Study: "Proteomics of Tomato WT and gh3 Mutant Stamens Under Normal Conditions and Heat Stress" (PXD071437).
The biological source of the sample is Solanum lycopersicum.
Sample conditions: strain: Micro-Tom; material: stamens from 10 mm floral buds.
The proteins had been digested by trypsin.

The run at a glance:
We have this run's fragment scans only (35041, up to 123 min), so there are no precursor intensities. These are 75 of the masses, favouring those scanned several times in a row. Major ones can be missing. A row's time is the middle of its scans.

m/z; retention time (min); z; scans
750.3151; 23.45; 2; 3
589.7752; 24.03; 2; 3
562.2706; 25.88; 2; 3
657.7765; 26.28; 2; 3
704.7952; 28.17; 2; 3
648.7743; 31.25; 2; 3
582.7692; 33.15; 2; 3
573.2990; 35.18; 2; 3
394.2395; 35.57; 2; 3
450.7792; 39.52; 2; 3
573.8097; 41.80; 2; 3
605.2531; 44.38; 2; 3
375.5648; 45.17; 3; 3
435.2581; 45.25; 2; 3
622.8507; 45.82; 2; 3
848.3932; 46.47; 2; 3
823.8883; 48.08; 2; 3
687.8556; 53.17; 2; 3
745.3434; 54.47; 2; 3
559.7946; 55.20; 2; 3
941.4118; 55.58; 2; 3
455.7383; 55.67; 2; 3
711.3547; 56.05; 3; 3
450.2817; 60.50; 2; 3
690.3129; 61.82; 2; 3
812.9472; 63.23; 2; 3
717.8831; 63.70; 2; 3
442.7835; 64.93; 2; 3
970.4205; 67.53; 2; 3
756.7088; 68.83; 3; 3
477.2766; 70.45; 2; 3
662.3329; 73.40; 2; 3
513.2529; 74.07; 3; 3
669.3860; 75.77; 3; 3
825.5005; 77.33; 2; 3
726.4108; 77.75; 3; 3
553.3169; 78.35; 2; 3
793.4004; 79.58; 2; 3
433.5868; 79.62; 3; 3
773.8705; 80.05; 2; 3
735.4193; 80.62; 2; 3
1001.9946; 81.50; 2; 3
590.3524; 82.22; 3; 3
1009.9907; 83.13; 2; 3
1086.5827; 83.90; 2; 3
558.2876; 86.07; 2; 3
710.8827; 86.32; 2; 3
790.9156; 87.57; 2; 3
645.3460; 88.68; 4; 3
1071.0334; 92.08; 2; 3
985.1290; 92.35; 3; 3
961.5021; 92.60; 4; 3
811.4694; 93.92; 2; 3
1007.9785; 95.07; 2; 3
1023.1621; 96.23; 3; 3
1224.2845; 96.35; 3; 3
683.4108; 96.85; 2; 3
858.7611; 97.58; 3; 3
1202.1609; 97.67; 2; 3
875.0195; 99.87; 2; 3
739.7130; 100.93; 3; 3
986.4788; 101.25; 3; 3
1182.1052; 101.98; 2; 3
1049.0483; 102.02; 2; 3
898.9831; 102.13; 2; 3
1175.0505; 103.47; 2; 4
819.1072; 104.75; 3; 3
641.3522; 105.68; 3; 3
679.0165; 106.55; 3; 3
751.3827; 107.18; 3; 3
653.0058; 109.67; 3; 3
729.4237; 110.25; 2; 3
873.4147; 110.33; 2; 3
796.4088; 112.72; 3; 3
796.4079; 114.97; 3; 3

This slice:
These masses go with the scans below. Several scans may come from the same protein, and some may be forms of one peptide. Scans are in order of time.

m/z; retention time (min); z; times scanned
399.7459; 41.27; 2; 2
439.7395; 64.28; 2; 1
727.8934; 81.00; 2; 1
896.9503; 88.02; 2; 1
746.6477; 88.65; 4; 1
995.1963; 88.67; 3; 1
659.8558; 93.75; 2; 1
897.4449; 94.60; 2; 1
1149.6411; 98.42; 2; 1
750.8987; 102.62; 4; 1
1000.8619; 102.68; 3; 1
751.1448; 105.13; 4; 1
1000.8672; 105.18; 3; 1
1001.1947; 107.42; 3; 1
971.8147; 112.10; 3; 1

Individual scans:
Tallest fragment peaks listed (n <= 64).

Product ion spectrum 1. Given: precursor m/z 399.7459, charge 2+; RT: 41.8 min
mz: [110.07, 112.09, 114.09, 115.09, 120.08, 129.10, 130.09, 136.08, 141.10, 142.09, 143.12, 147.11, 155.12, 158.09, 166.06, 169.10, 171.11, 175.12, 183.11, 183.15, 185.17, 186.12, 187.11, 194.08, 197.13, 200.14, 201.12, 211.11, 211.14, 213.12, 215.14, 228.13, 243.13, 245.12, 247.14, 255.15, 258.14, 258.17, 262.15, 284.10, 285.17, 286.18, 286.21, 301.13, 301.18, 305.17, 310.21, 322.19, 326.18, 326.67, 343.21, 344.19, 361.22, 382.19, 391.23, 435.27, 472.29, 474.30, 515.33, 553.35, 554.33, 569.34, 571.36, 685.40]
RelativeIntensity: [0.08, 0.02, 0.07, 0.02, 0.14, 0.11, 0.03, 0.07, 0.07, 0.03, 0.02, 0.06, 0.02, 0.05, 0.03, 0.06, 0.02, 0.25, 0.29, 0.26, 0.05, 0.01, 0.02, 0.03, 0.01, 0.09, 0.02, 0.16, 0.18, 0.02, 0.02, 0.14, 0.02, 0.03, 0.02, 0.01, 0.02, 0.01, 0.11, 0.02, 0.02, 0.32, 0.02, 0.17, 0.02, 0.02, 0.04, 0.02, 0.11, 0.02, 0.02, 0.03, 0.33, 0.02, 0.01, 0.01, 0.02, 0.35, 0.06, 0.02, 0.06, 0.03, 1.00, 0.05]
Putative IDs:
* LNPLVSR, 0.99
From: malate dehydrogenase (A0A3Q7J519)
Peak annotations:
y5 571.36
y4 474.30
y3 361.22
y5²⁺ 286.18
int(PL-CO) 183.15
y1 175.12
int(PL) 211.14
b2-NH3 211.11
b2 228.13
y2 262.15
a2 200.14
y5-NH3 554.33
int(VS-H2O) 169.10
y1-NH3 158.09
y6 685.40
int(PLV) 310.21
y3-NH3 344.19
y2-NH3 245.12
y5-H2O 553.35
int(VS) 187.11
y6²⁺ 343.21
R-NH3 immonium 112.09
p-NH3²⁺ 391.23

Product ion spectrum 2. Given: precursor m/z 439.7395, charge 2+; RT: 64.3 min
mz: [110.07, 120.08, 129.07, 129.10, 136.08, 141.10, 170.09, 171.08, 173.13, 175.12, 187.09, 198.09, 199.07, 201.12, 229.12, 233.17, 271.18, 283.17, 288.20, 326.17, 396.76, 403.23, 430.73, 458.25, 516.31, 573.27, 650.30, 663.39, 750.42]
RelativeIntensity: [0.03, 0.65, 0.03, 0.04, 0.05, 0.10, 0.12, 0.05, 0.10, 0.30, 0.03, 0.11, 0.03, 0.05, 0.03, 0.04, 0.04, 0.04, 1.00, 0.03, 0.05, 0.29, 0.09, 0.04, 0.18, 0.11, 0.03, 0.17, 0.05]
Putative IDs:
* QSFLDLR, 0.99
From: Small ribosomal subunit protein mS29 (LOC101249096, A0A3Q7HXU8)
Peak annotations:
y2 288.20
F immonium 120.08
y1 175.12
y3 403.23
y4 516.31
y5 663.39
b2-H2O 198.09
b5-H2O 573.27
p-H2O²⁺ 430.73
int(LD-CO) 201.12
y6 750.42
y2-NH3 271.18
b4-H2O 458.25
b2-NH3 199.07
int(LD) 229.12

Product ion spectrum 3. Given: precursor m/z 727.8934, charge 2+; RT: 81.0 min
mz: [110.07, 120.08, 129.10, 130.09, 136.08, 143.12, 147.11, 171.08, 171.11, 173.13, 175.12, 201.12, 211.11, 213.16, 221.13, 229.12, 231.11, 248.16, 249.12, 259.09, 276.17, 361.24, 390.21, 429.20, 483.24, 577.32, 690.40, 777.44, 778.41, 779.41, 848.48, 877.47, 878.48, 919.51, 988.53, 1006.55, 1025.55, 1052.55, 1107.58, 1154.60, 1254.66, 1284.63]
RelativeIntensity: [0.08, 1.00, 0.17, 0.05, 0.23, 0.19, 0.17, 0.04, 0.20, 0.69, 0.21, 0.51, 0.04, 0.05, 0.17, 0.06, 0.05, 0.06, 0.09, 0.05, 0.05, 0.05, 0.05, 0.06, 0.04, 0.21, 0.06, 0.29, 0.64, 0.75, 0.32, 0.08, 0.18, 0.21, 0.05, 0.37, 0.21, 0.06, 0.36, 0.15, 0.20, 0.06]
Putative IDs:
* SLFTSAASISELTK, 0.99
From: Small ribosomal subunit protein mS29 (LOC101249096, A0A3Q7HXU8)
Peak annotations:
F immonium 120.08
a2 173.13
b2 201.12
y10 1006.55
y11 1107.58
y8 848.48
y7 777.44
y5 577.32
y9 919.51
y12 1254.66
int(FT-CO) 221.13
y1 147.11
y1-H2O 129.10
int(FT) 249.12
y2 248.16
y6 690.40
y1-NH3 130.09
y10-H2O 988.53
y3 361.24
int(FT-H2O) 231.11

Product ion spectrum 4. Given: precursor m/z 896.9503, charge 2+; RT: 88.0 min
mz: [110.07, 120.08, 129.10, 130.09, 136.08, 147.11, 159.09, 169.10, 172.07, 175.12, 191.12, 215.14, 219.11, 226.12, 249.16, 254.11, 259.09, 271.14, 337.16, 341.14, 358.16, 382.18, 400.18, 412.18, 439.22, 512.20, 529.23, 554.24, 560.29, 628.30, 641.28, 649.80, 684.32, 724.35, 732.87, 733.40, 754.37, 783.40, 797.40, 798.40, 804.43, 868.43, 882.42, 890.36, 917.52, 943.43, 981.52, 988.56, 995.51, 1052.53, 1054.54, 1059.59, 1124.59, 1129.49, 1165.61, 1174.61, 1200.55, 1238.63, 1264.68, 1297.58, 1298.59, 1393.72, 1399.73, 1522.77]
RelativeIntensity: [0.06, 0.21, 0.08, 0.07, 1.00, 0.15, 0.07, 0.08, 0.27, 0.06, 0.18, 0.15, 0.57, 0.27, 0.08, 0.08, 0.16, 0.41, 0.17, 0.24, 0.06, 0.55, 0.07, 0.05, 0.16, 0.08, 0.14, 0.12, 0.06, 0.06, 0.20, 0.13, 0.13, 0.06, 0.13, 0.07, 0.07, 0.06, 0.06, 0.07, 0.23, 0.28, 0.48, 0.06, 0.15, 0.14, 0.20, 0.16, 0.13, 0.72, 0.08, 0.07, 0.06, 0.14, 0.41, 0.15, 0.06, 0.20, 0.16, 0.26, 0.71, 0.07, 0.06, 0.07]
Putative IDs:
* NGVEEVLGLGALSDYEK, 0.99
From: malate dehydrogenase (A0A3Q7J519)
Peak annotations:
Y immonium 136.08
y10 1052.53
b4-H2O 382.18
y8 882.42
b3 271.14
y11 1165.61
b2 172.07
y5 641.28
y3 439.22
int(EE) 259.09
y12 1264.68
y1 147.11
b5 529.23
y9 995.51
y4 554.24
y1-H2O 129.10
b3-NH3 254.11
b5-NH3 512.20
y13 1393.72
b8 798.40
y1-NH3 130.09
y14 1522.77
y6 754.37
b4 400.18
b6 628.30
b7-NH3 724.35
int(VEE) 358.16

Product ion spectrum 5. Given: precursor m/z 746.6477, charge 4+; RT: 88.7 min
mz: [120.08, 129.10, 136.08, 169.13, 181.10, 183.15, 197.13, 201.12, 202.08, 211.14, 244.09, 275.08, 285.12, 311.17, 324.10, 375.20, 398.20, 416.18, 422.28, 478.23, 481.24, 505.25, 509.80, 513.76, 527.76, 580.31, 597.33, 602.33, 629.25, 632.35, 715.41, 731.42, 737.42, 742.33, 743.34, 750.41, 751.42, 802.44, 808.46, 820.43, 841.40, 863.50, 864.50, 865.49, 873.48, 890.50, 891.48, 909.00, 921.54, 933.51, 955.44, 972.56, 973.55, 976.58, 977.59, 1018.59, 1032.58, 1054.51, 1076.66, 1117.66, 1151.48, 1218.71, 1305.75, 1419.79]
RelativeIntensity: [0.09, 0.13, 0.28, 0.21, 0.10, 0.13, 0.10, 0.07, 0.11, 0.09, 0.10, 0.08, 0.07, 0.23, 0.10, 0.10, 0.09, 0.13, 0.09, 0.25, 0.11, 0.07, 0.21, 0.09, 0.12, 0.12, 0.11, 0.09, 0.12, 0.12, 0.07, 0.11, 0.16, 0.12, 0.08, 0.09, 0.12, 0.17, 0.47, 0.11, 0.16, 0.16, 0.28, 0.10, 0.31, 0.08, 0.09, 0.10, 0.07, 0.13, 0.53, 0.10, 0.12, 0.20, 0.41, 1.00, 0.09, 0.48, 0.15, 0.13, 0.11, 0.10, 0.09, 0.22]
Putative IDs:
* YC[Carbamidomethyl]PHALVNVISNPVNSTVPIASEVFKK, 0.99
From: malate dehydrogenase (A0A3Q7J519)
Peak annotations:
y9 1018.59
b8 955.44
b9 1054.51
y7 808.46
Y immonium 136.08
b8²⁺ 478.23
int(NPV) 311.17
y13 1419.79
int(PV-CO) 169.13
y9²⁺ 509.80
b7 841.40
y6 737.42
y1-H2O 129.10
int(PI-CO) 183.15
y10 1117.66
b9²⁺ 527.76
b5 629.25
b6 742.33
y14-NH3²⁺ 751.42
int(PHALVN) 632.35
int(PIASEV) 597.33
int(SN) 202.08
y11 1218.71
int(PV) 197.13
y17²⁺ 909.00
b2 324.10
int(PI) 211.14
y12 1305.75
F immonium 120.08
y3 422.28
int(SNPV) 398.20
y8 921.54
int(IS) 201.12
Probably mixed in: C[Carbamidomethyl]NAGLSFTNADLVASLNLNNK/3 at m/z 746.04, with b2 275.08, y3 375.20, y5 602.33, y6 715.41, y7 802.44, y8 873.48, b11 1151.48

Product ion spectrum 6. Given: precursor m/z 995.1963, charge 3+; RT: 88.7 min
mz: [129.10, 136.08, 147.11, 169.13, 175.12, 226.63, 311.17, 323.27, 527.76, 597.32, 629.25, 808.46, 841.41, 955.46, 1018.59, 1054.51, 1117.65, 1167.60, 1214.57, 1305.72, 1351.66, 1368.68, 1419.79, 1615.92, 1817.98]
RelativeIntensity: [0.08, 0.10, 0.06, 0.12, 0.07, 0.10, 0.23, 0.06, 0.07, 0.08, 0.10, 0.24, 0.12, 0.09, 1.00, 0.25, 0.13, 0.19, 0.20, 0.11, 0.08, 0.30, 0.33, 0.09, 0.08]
The same neutral mass as scan 5, in a different charge state and at about the same time. Shared peaks include scan 5's b7, b8, b9, b9²⁺, y7, y9, y10 and y13.
Putative IDs:
* YC[Carbamidomethyl]PHALVNVISNPVNSTVPIASEVFKK, 0.90
From: malate dehydrogenase (A0A3Q7J519)
Peak annotations:
y9 1018.59
y13 1419.79
b12 1368.68
b9 1054.51
y7 808.46
int(NPV) 311.17
b10 1167.60
y10 1117.65
b7 841.41
b5 629.25
Y immonium 136.08
y15 1615.92
b8 955.46
int(PIASEV) 597.32
y1-H2O 129.10
b12-NH3 1351.66
b9²⁺ 527.76
y1 147.11

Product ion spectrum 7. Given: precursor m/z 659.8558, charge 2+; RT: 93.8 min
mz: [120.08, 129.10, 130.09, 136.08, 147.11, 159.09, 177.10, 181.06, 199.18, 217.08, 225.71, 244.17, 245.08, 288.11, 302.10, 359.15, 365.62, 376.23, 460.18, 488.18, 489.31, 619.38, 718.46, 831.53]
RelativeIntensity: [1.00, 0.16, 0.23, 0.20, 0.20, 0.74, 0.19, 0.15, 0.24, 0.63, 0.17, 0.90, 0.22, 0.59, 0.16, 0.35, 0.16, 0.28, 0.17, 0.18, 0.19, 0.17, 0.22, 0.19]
Putative IDs:
* DEGWLVLYVPK, 0.99
From: Small ribosomal subunit protein mS29 (LOC101249096, A0A3Q7HXU8)
Peak annotations:
y2 244.17
W immonium 159.09
a2 217.08
int(VLY) 376.23
y1-NH3 130.09
b2 245.08
y6 718.46
y1 147.11
Y immonium 136.08
int(LVLY) 489.31
y7 831.53
b4 488.18
a4 460.18
y5 619.38
b3 302.10
y1-H2O 129.10

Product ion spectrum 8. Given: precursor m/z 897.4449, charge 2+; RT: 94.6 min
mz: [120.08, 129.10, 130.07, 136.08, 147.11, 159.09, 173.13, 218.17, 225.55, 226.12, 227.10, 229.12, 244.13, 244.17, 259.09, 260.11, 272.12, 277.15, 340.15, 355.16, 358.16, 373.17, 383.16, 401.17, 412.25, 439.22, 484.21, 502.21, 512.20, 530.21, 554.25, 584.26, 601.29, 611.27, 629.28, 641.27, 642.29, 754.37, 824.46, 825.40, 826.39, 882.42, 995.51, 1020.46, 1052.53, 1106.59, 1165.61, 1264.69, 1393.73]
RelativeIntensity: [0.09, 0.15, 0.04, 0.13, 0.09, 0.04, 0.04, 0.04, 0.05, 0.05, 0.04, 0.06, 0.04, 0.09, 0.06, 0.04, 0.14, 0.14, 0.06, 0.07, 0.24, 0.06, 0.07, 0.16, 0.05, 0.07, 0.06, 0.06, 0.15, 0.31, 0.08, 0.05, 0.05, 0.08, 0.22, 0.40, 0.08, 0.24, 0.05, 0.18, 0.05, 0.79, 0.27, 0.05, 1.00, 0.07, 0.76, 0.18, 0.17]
Relative to scan 4, this peptide measures about 0.99 Da heavier. The peaks in common include scan 4's y5, y6, y8, y9, y10, y11, y12 and y13. Moved by the same mass: that scan's b3 to 272.12, b4 to 401.17, b5 to 530.21, b6 to 629.28.
Putative IDs:
* N[Deamidated]GVEEVLGLGALSDYEK, 0.99
From: malate dehydrogenase (A0A3Q7J519)
Peak annotations:
y10 1052.53
y8 882.42
y11 1165.61
y5 641.27
b5 530.21
y9 995.51
y6 754.37
int(VEE) 358.16
b6 629.28
y7 825.40
y12 1264.69
y13 1393.73
b4 401.17
b5-H2O 512.20
y1-H2O 129.10
b3 272.12
Y immonium 136.08
y1 147.11
y4 554.25
b6-H2O 611.27
y3 439.22
b4-H2O 383.16
int(EE) 259.09
a4 373.17
int(VEE-H2O) 340.15
int(VE) 229.12
a6 601.29
a3 244.13

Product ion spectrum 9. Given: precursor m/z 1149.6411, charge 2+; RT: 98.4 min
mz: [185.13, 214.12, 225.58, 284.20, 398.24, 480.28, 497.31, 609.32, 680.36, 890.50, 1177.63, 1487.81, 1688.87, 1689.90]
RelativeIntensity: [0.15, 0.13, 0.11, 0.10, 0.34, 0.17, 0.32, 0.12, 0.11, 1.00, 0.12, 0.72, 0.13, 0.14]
Putative IDs:
* ALVNVISNPVNSTVPIASEVFK, 0.90
From: malate dehydrogenase (A0A3Q7J519)
Peak annotations:
y8 890.50
y14 1487.81
b4 398.24
b5 497.31
b5-NH3 480.28
b2 185.13
int(VN) 214.12
y16 1688.87
y11 1177.63
y5 609.32
y6 680.36
b3 284.20

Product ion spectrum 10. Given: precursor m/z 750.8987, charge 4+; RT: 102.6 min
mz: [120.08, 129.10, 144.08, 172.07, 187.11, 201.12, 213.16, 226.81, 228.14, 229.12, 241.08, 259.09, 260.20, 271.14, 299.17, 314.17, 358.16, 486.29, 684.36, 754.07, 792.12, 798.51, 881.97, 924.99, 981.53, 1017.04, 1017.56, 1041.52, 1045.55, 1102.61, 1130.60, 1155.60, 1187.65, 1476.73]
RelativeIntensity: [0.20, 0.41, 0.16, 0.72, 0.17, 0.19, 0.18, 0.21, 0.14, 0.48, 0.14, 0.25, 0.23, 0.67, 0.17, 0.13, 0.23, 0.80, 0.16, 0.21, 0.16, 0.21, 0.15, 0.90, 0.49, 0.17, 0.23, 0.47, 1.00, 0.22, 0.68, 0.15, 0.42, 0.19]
Putative IDs:
* NGVEEVLGLGALSDYEKEGLEALKPELK, 0.90
From: malate dehydrogenase (A0A3Q7J519)
Peak annotations:
y19²⁺ 1045.55
y16²⁺ 924.99
y4 486.29
b2 172.07
y21²⁺ 1130.60
b3 271.14
y17²⁺ 981.53
int(VE) 229.12
y1-H2O 129.10
int(EE) 259.09
int(VEE) 358.16
y2 260.20
y7 798.51
y21³⁺ 754.07
int(LS) 201.12
int(VL) 213.16
y18²⁺ 1017.04
int(GLGA) 299.17
a2 144.08
int(GLG) 228.14
int(EE-H2O) 241.08
int(LEA) 314.17

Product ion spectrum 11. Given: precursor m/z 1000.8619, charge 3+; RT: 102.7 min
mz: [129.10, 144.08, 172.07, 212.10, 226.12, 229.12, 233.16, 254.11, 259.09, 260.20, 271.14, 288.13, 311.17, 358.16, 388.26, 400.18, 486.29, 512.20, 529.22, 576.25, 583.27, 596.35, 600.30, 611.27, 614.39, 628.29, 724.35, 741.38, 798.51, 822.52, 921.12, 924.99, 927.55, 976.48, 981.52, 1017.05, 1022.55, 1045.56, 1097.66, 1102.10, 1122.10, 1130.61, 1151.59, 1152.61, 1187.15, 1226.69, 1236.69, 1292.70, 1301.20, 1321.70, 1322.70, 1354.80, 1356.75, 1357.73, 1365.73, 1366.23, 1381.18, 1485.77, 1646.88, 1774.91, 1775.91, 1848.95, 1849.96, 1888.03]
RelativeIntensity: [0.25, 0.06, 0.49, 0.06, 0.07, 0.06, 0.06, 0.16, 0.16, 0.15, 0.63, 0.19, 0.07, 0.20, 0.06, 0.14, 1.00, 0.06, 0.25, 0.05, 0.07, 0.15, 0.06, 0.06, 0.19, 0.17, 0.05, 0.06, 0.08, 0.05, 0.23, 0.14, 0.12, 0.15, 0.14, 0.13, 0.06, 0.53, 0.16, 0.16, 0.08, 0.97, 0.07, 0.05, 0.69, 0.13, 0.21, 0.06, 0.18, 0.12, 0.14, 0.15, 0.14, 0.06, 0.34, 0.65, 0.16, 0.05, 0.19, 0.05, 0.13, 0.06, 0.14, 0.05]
The same neutral mass as scan 10, at another charge and at about the same time. Shared peaks include scan 10's y2, y4, y7, y16²⁺, y17²⁺, y18²⁺, y19²⁺ and y21²⁺.
Putative IDs:
* NGVEEVLGLGALSDYEKEGLEALKPELK, 0.99
From: malate dehydrogenase (A0A3Q7J519)
Peak annotations:
y4 486.29
y21²⁺ 1130.61
y22²⁺ 1187.15
y25²⁺ 13C 1366.23
b3 271.14
y19²⁺ 1045.56
b2 172.07
y25²⁺ 1365.73
b5 529.22
y1-H2O 129.10
y23²⁺ 1236.69
int(VEE) 358.16
y5 614.39
y14 1646.88
y24²⁺ 1301.20
b6 628.29
y10 1097.66
int(EE) 259.09
y20²⁺ 1102.10
b3-NH3 254.11
y2 260.20
y12 1354.80
y16²⁺ 924.99
b4 400.18
y16 13C 1849.96
y17²⁺ 981.52
y11 1226.69
y18²⁺ 1017.05
y8 927.55
y21-NH3²⁺ 1122.10
y7 798.51
y16 1848.95
int(VE) 229.12
a6 600.30
a2 144.08
b6-NH3 611.27
b7 741.38
b5-NH3 512.20
y24-NH3²⁺ 1292.70
b17 1774.91
b12 1152.61
b7-NH3 724.35

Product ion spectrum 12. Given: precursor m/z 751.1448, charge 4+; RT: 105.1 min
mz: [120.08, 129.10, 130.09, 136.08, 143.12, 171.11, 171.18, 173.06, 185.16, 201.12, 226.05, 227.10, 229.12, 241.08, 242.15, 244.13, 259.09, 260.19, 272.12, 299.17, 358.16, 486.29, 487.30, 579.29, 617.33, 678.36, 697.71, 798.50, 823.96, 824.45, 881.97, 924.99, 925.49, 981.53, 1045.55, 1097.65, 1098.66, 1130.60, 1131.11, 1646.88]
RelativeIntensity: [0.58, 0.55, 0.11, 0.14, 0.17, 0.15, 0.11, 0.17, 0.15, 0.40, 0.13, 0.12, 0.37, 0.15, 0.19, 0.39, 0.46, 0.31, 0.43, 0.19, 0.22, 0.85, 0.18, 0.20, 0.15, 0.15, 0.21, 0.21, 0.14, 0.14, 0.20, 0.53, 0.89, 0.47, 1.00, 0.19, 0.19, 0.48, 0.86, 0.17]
Against scan 10, this peptide measures about 0.98 Da heavier. Recurring here: scan 10's y2, y4, y7, y16²⁺, y17²⁺, y19²⁺ and y21²⁺. Moved by the same mass: scan 10's b2 to 173.06, b3 to 272.12.
Putative IDs:
* N[Deamidated]GVEEVLGLGALSDYEKEGLEALKPELK, 0.90
From: malate dehydrogenase (A0A3Q7J519)
Peak annotations:
y19²⁺ 1045.55
y16²⁺ 13C 925.49
y21²⁺ 13C 1131.11
y4 486.29
y1-H2O 129.10
y16²⁺ 924.99
y21²⁺ 1130.60
y17²⁺ 981.53
int(EE) 259.09
b3 272.12
int(LS) 201.12
a3 244.13
int(VE) 229.12
y2 260.19
int(VEE) 358.16
y7 798.50
y10 13C 1098.66
int(LGA) 242.15
int(GLGA) 299.17
y10 1097.65
y14 1646.88
int(LG-CO) 143.12
b2 173.06
int(LG) 171.11
int(EE-H2O) 241.08
y18³⁺ 678.36
y14²⁺ 823.96
Y immonium 136.08
int(PE) 227.10
y1-NH3 130.09

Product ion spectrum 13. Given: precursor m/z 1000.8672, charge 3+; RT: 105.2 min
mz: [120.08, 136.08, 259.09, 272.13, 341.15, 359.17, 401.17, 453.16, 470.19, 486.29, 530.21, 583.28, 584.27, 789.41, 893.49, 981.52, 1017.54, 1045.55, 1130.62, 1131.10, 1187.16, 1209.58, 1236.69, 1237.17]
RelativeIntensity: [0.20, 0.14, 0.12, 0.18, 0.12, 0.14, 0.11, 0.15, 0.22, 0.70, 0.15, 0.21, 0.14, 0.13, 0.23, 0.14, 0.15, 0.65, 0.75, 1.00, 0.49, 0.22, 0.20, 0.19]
Same neutral mass as scan 10, at another charge, but 3 min later. The peaks in common include scan 10's y4, y17²⁺, y19²⁺ and y21²⁺.
Putative IDs:
* NGVEEVLGLGALSDYEKEGLEALKPELK, 0.60
From: malate dehydrogenase (A0A3Q7J519), if the peptide is right
Peak annotations:
y21²⁺ 1130.62
y4 486.29
y19²⁺ 1045.55
y22²⁺ 1187.16
y23²⁺ 1236.69
Y immonium 136.08
y17²⁺ 981.52
int(EE) 259.09

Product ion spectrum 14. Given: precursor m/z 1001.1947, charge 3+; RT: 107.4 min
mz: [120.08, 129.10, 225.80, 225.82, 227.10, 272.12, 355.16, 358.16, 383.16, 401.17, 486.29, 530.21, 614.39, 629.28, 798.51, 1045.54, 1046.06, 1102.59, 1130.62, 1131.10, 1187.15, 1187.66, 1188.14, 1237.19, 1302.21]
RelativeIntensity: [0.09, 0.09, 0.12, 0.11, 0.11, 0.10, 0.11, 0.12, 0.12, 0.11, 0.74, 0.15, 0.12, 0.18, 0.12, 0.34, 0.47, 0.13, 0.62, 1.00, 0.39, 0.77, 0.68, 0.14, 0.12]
The same neutral mass as scan 12, in a different charge state, but 2 min later. The peaks in common include scan 12's b3, y4, y7, y19²⁺ and y21²⁺.
Putative IDs:
* N[Deamidated]GVEEVLGLGALSDYEKEGLEALKPELK, 0.85
From: malate dehydrogenase (A0A3Q7J519)
Peak annotations:
y22²⁺ 13C 1187.66
y4 486.29
y21²⁺ 1130.62
y19²⁺ 13C 1046.06
y22²⁺ 1187.15
y19²⁺ 1045.54
b6 629.28
b5 530.21
y5 614.39
y7 798.51
int(VEE) 358.16
b4-H2O 383.16
b4 401.17
int(PE) 227.10
b3 272.12
y1-H2O 129.10

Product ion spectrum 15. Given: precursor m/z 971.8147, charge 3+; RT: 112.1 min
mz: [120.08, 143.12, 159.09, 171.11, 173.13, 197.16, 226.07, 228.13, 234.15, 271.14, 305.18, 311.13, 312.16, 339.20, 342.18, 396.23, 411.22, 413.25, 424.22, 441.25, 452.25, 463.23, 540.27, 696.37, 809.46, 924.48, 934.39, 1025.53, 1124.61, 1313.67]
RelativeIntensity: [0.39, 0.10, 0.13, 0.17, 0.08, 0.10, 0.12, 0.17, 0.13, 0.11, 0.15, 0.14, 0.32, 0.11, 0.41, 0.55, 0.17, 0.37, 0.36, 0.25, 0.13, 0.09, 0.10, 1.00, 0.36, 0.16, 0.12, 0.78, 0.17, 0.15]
Putative IDs:
* GLNGVPDVVEC[Carbamidomethyl]SFVQSTVTDLPFFASK, 0.90
From: malate dehydrogenase (A0A3Q7J519)
Peak annotations:
y6 696.37
y9 1025.53
y7-H2O²⁺ 396.23
b4 342.18
F immonium 120.08
a5 413.25
y7 809.46
b5-NH3 424.22
int(VPD) 312.16
b5 441.25
y10 1124.61
b2 171.11
int(VPDV) 411.22
int(LN) 228.13
y8 924.48
y3 305.18
y4 452.25
y2 234.15
int(NGV) 271.14
a2 143.12
int(PDVVE) 540.27

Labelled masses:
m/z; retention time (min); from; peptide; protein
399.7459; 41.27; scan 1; LNPLVSR; malate dehydrogenase (A0A3Q7J519)
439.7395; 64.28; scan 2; QSFLDLR; Small ribosomal subunit protein mS29 (A0A3Q7HXU8)
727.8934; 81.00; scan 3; SLFTSAASISELTK; Small ribosomal subunit protein mS29 (A0A3Q7HXU8)
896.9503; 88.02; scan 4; NGVEEVLGLGALSDYEK; malate dehydrogenase (A0A3Q7J519)
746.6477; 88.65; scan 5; YC[Carbamidomethyl]PHALVNVISNPVNSTVPIASEVFKK; malate dehydrogenase (A0A3Q7J519)
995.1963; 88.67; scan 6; YC[Carbamidomethyl]PHALVNVISNPVNSTVPIASEVFKK; malate dehydrogenase (A0A3Q7J519)
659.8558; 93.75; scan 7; DEGWLVLYVPK; Small ribosomal subunit protein mS29 (A0A3Q7HXU8)
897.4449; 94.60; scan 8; N[Deamidated]GVEEVLGLGALSDYEK; malate dehydrogenase (A0A3Q7J519)
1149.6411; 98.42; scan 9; ALVNVISNPVNSTVPIASEVFK; malate dehydrogenase (A0A3Q7J519)
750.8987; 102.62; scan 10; NGVEEVLGLGALSDYEKEGLEALKPELK; malate dehydrogenase (A0A3Q7J519)
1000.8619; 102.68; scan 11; NGVEEVLGLGALSDYEKEGLEALKPELK; malate dehydrogenase (A0A3Q7J519)
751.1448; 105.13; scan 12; N[Deamidated]GVEEVLGLGALSDYEKEGLEALKPELK; malate dehydrogenase (A0A3Q7J519)
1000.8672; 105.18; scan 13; NGVEEVLGLGALSDYEKEGLEALKPELK (uncertain); malate dehydrogenase (A0A3Q7J519), if the peptide is right
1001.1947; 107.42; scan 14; N[Deamidated]GVEEVLGLGALSDYEKEGLEALKPELK; malate dehydrogenase (A0A3Q7J519)
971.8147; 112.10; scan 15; GLNGVPDVVEC[Carbamidomethyl]SFVQSTVTDLPFFASK; malate dehydrogenase (A0A3Q7J519)

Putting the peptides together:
- Scans 1, 4, 5, 6, 8, 9, 10, 11, 12, 14 and 15: 6 peptides of malate dehydrogenase (A0A3Q7J519). These scans cover residues 480-486, 556-582, 690-716 and 722-749 of its 761 residues. Scan 13 may belong here too.
- Scans 2, 3 and 7: 3 peptides of Small ribosomal subunit protein mS29 (LOC101249096, A0A3Q7HXU8). These scans cover residues 96-109, 151-157 and 204-214 of its 452 residues.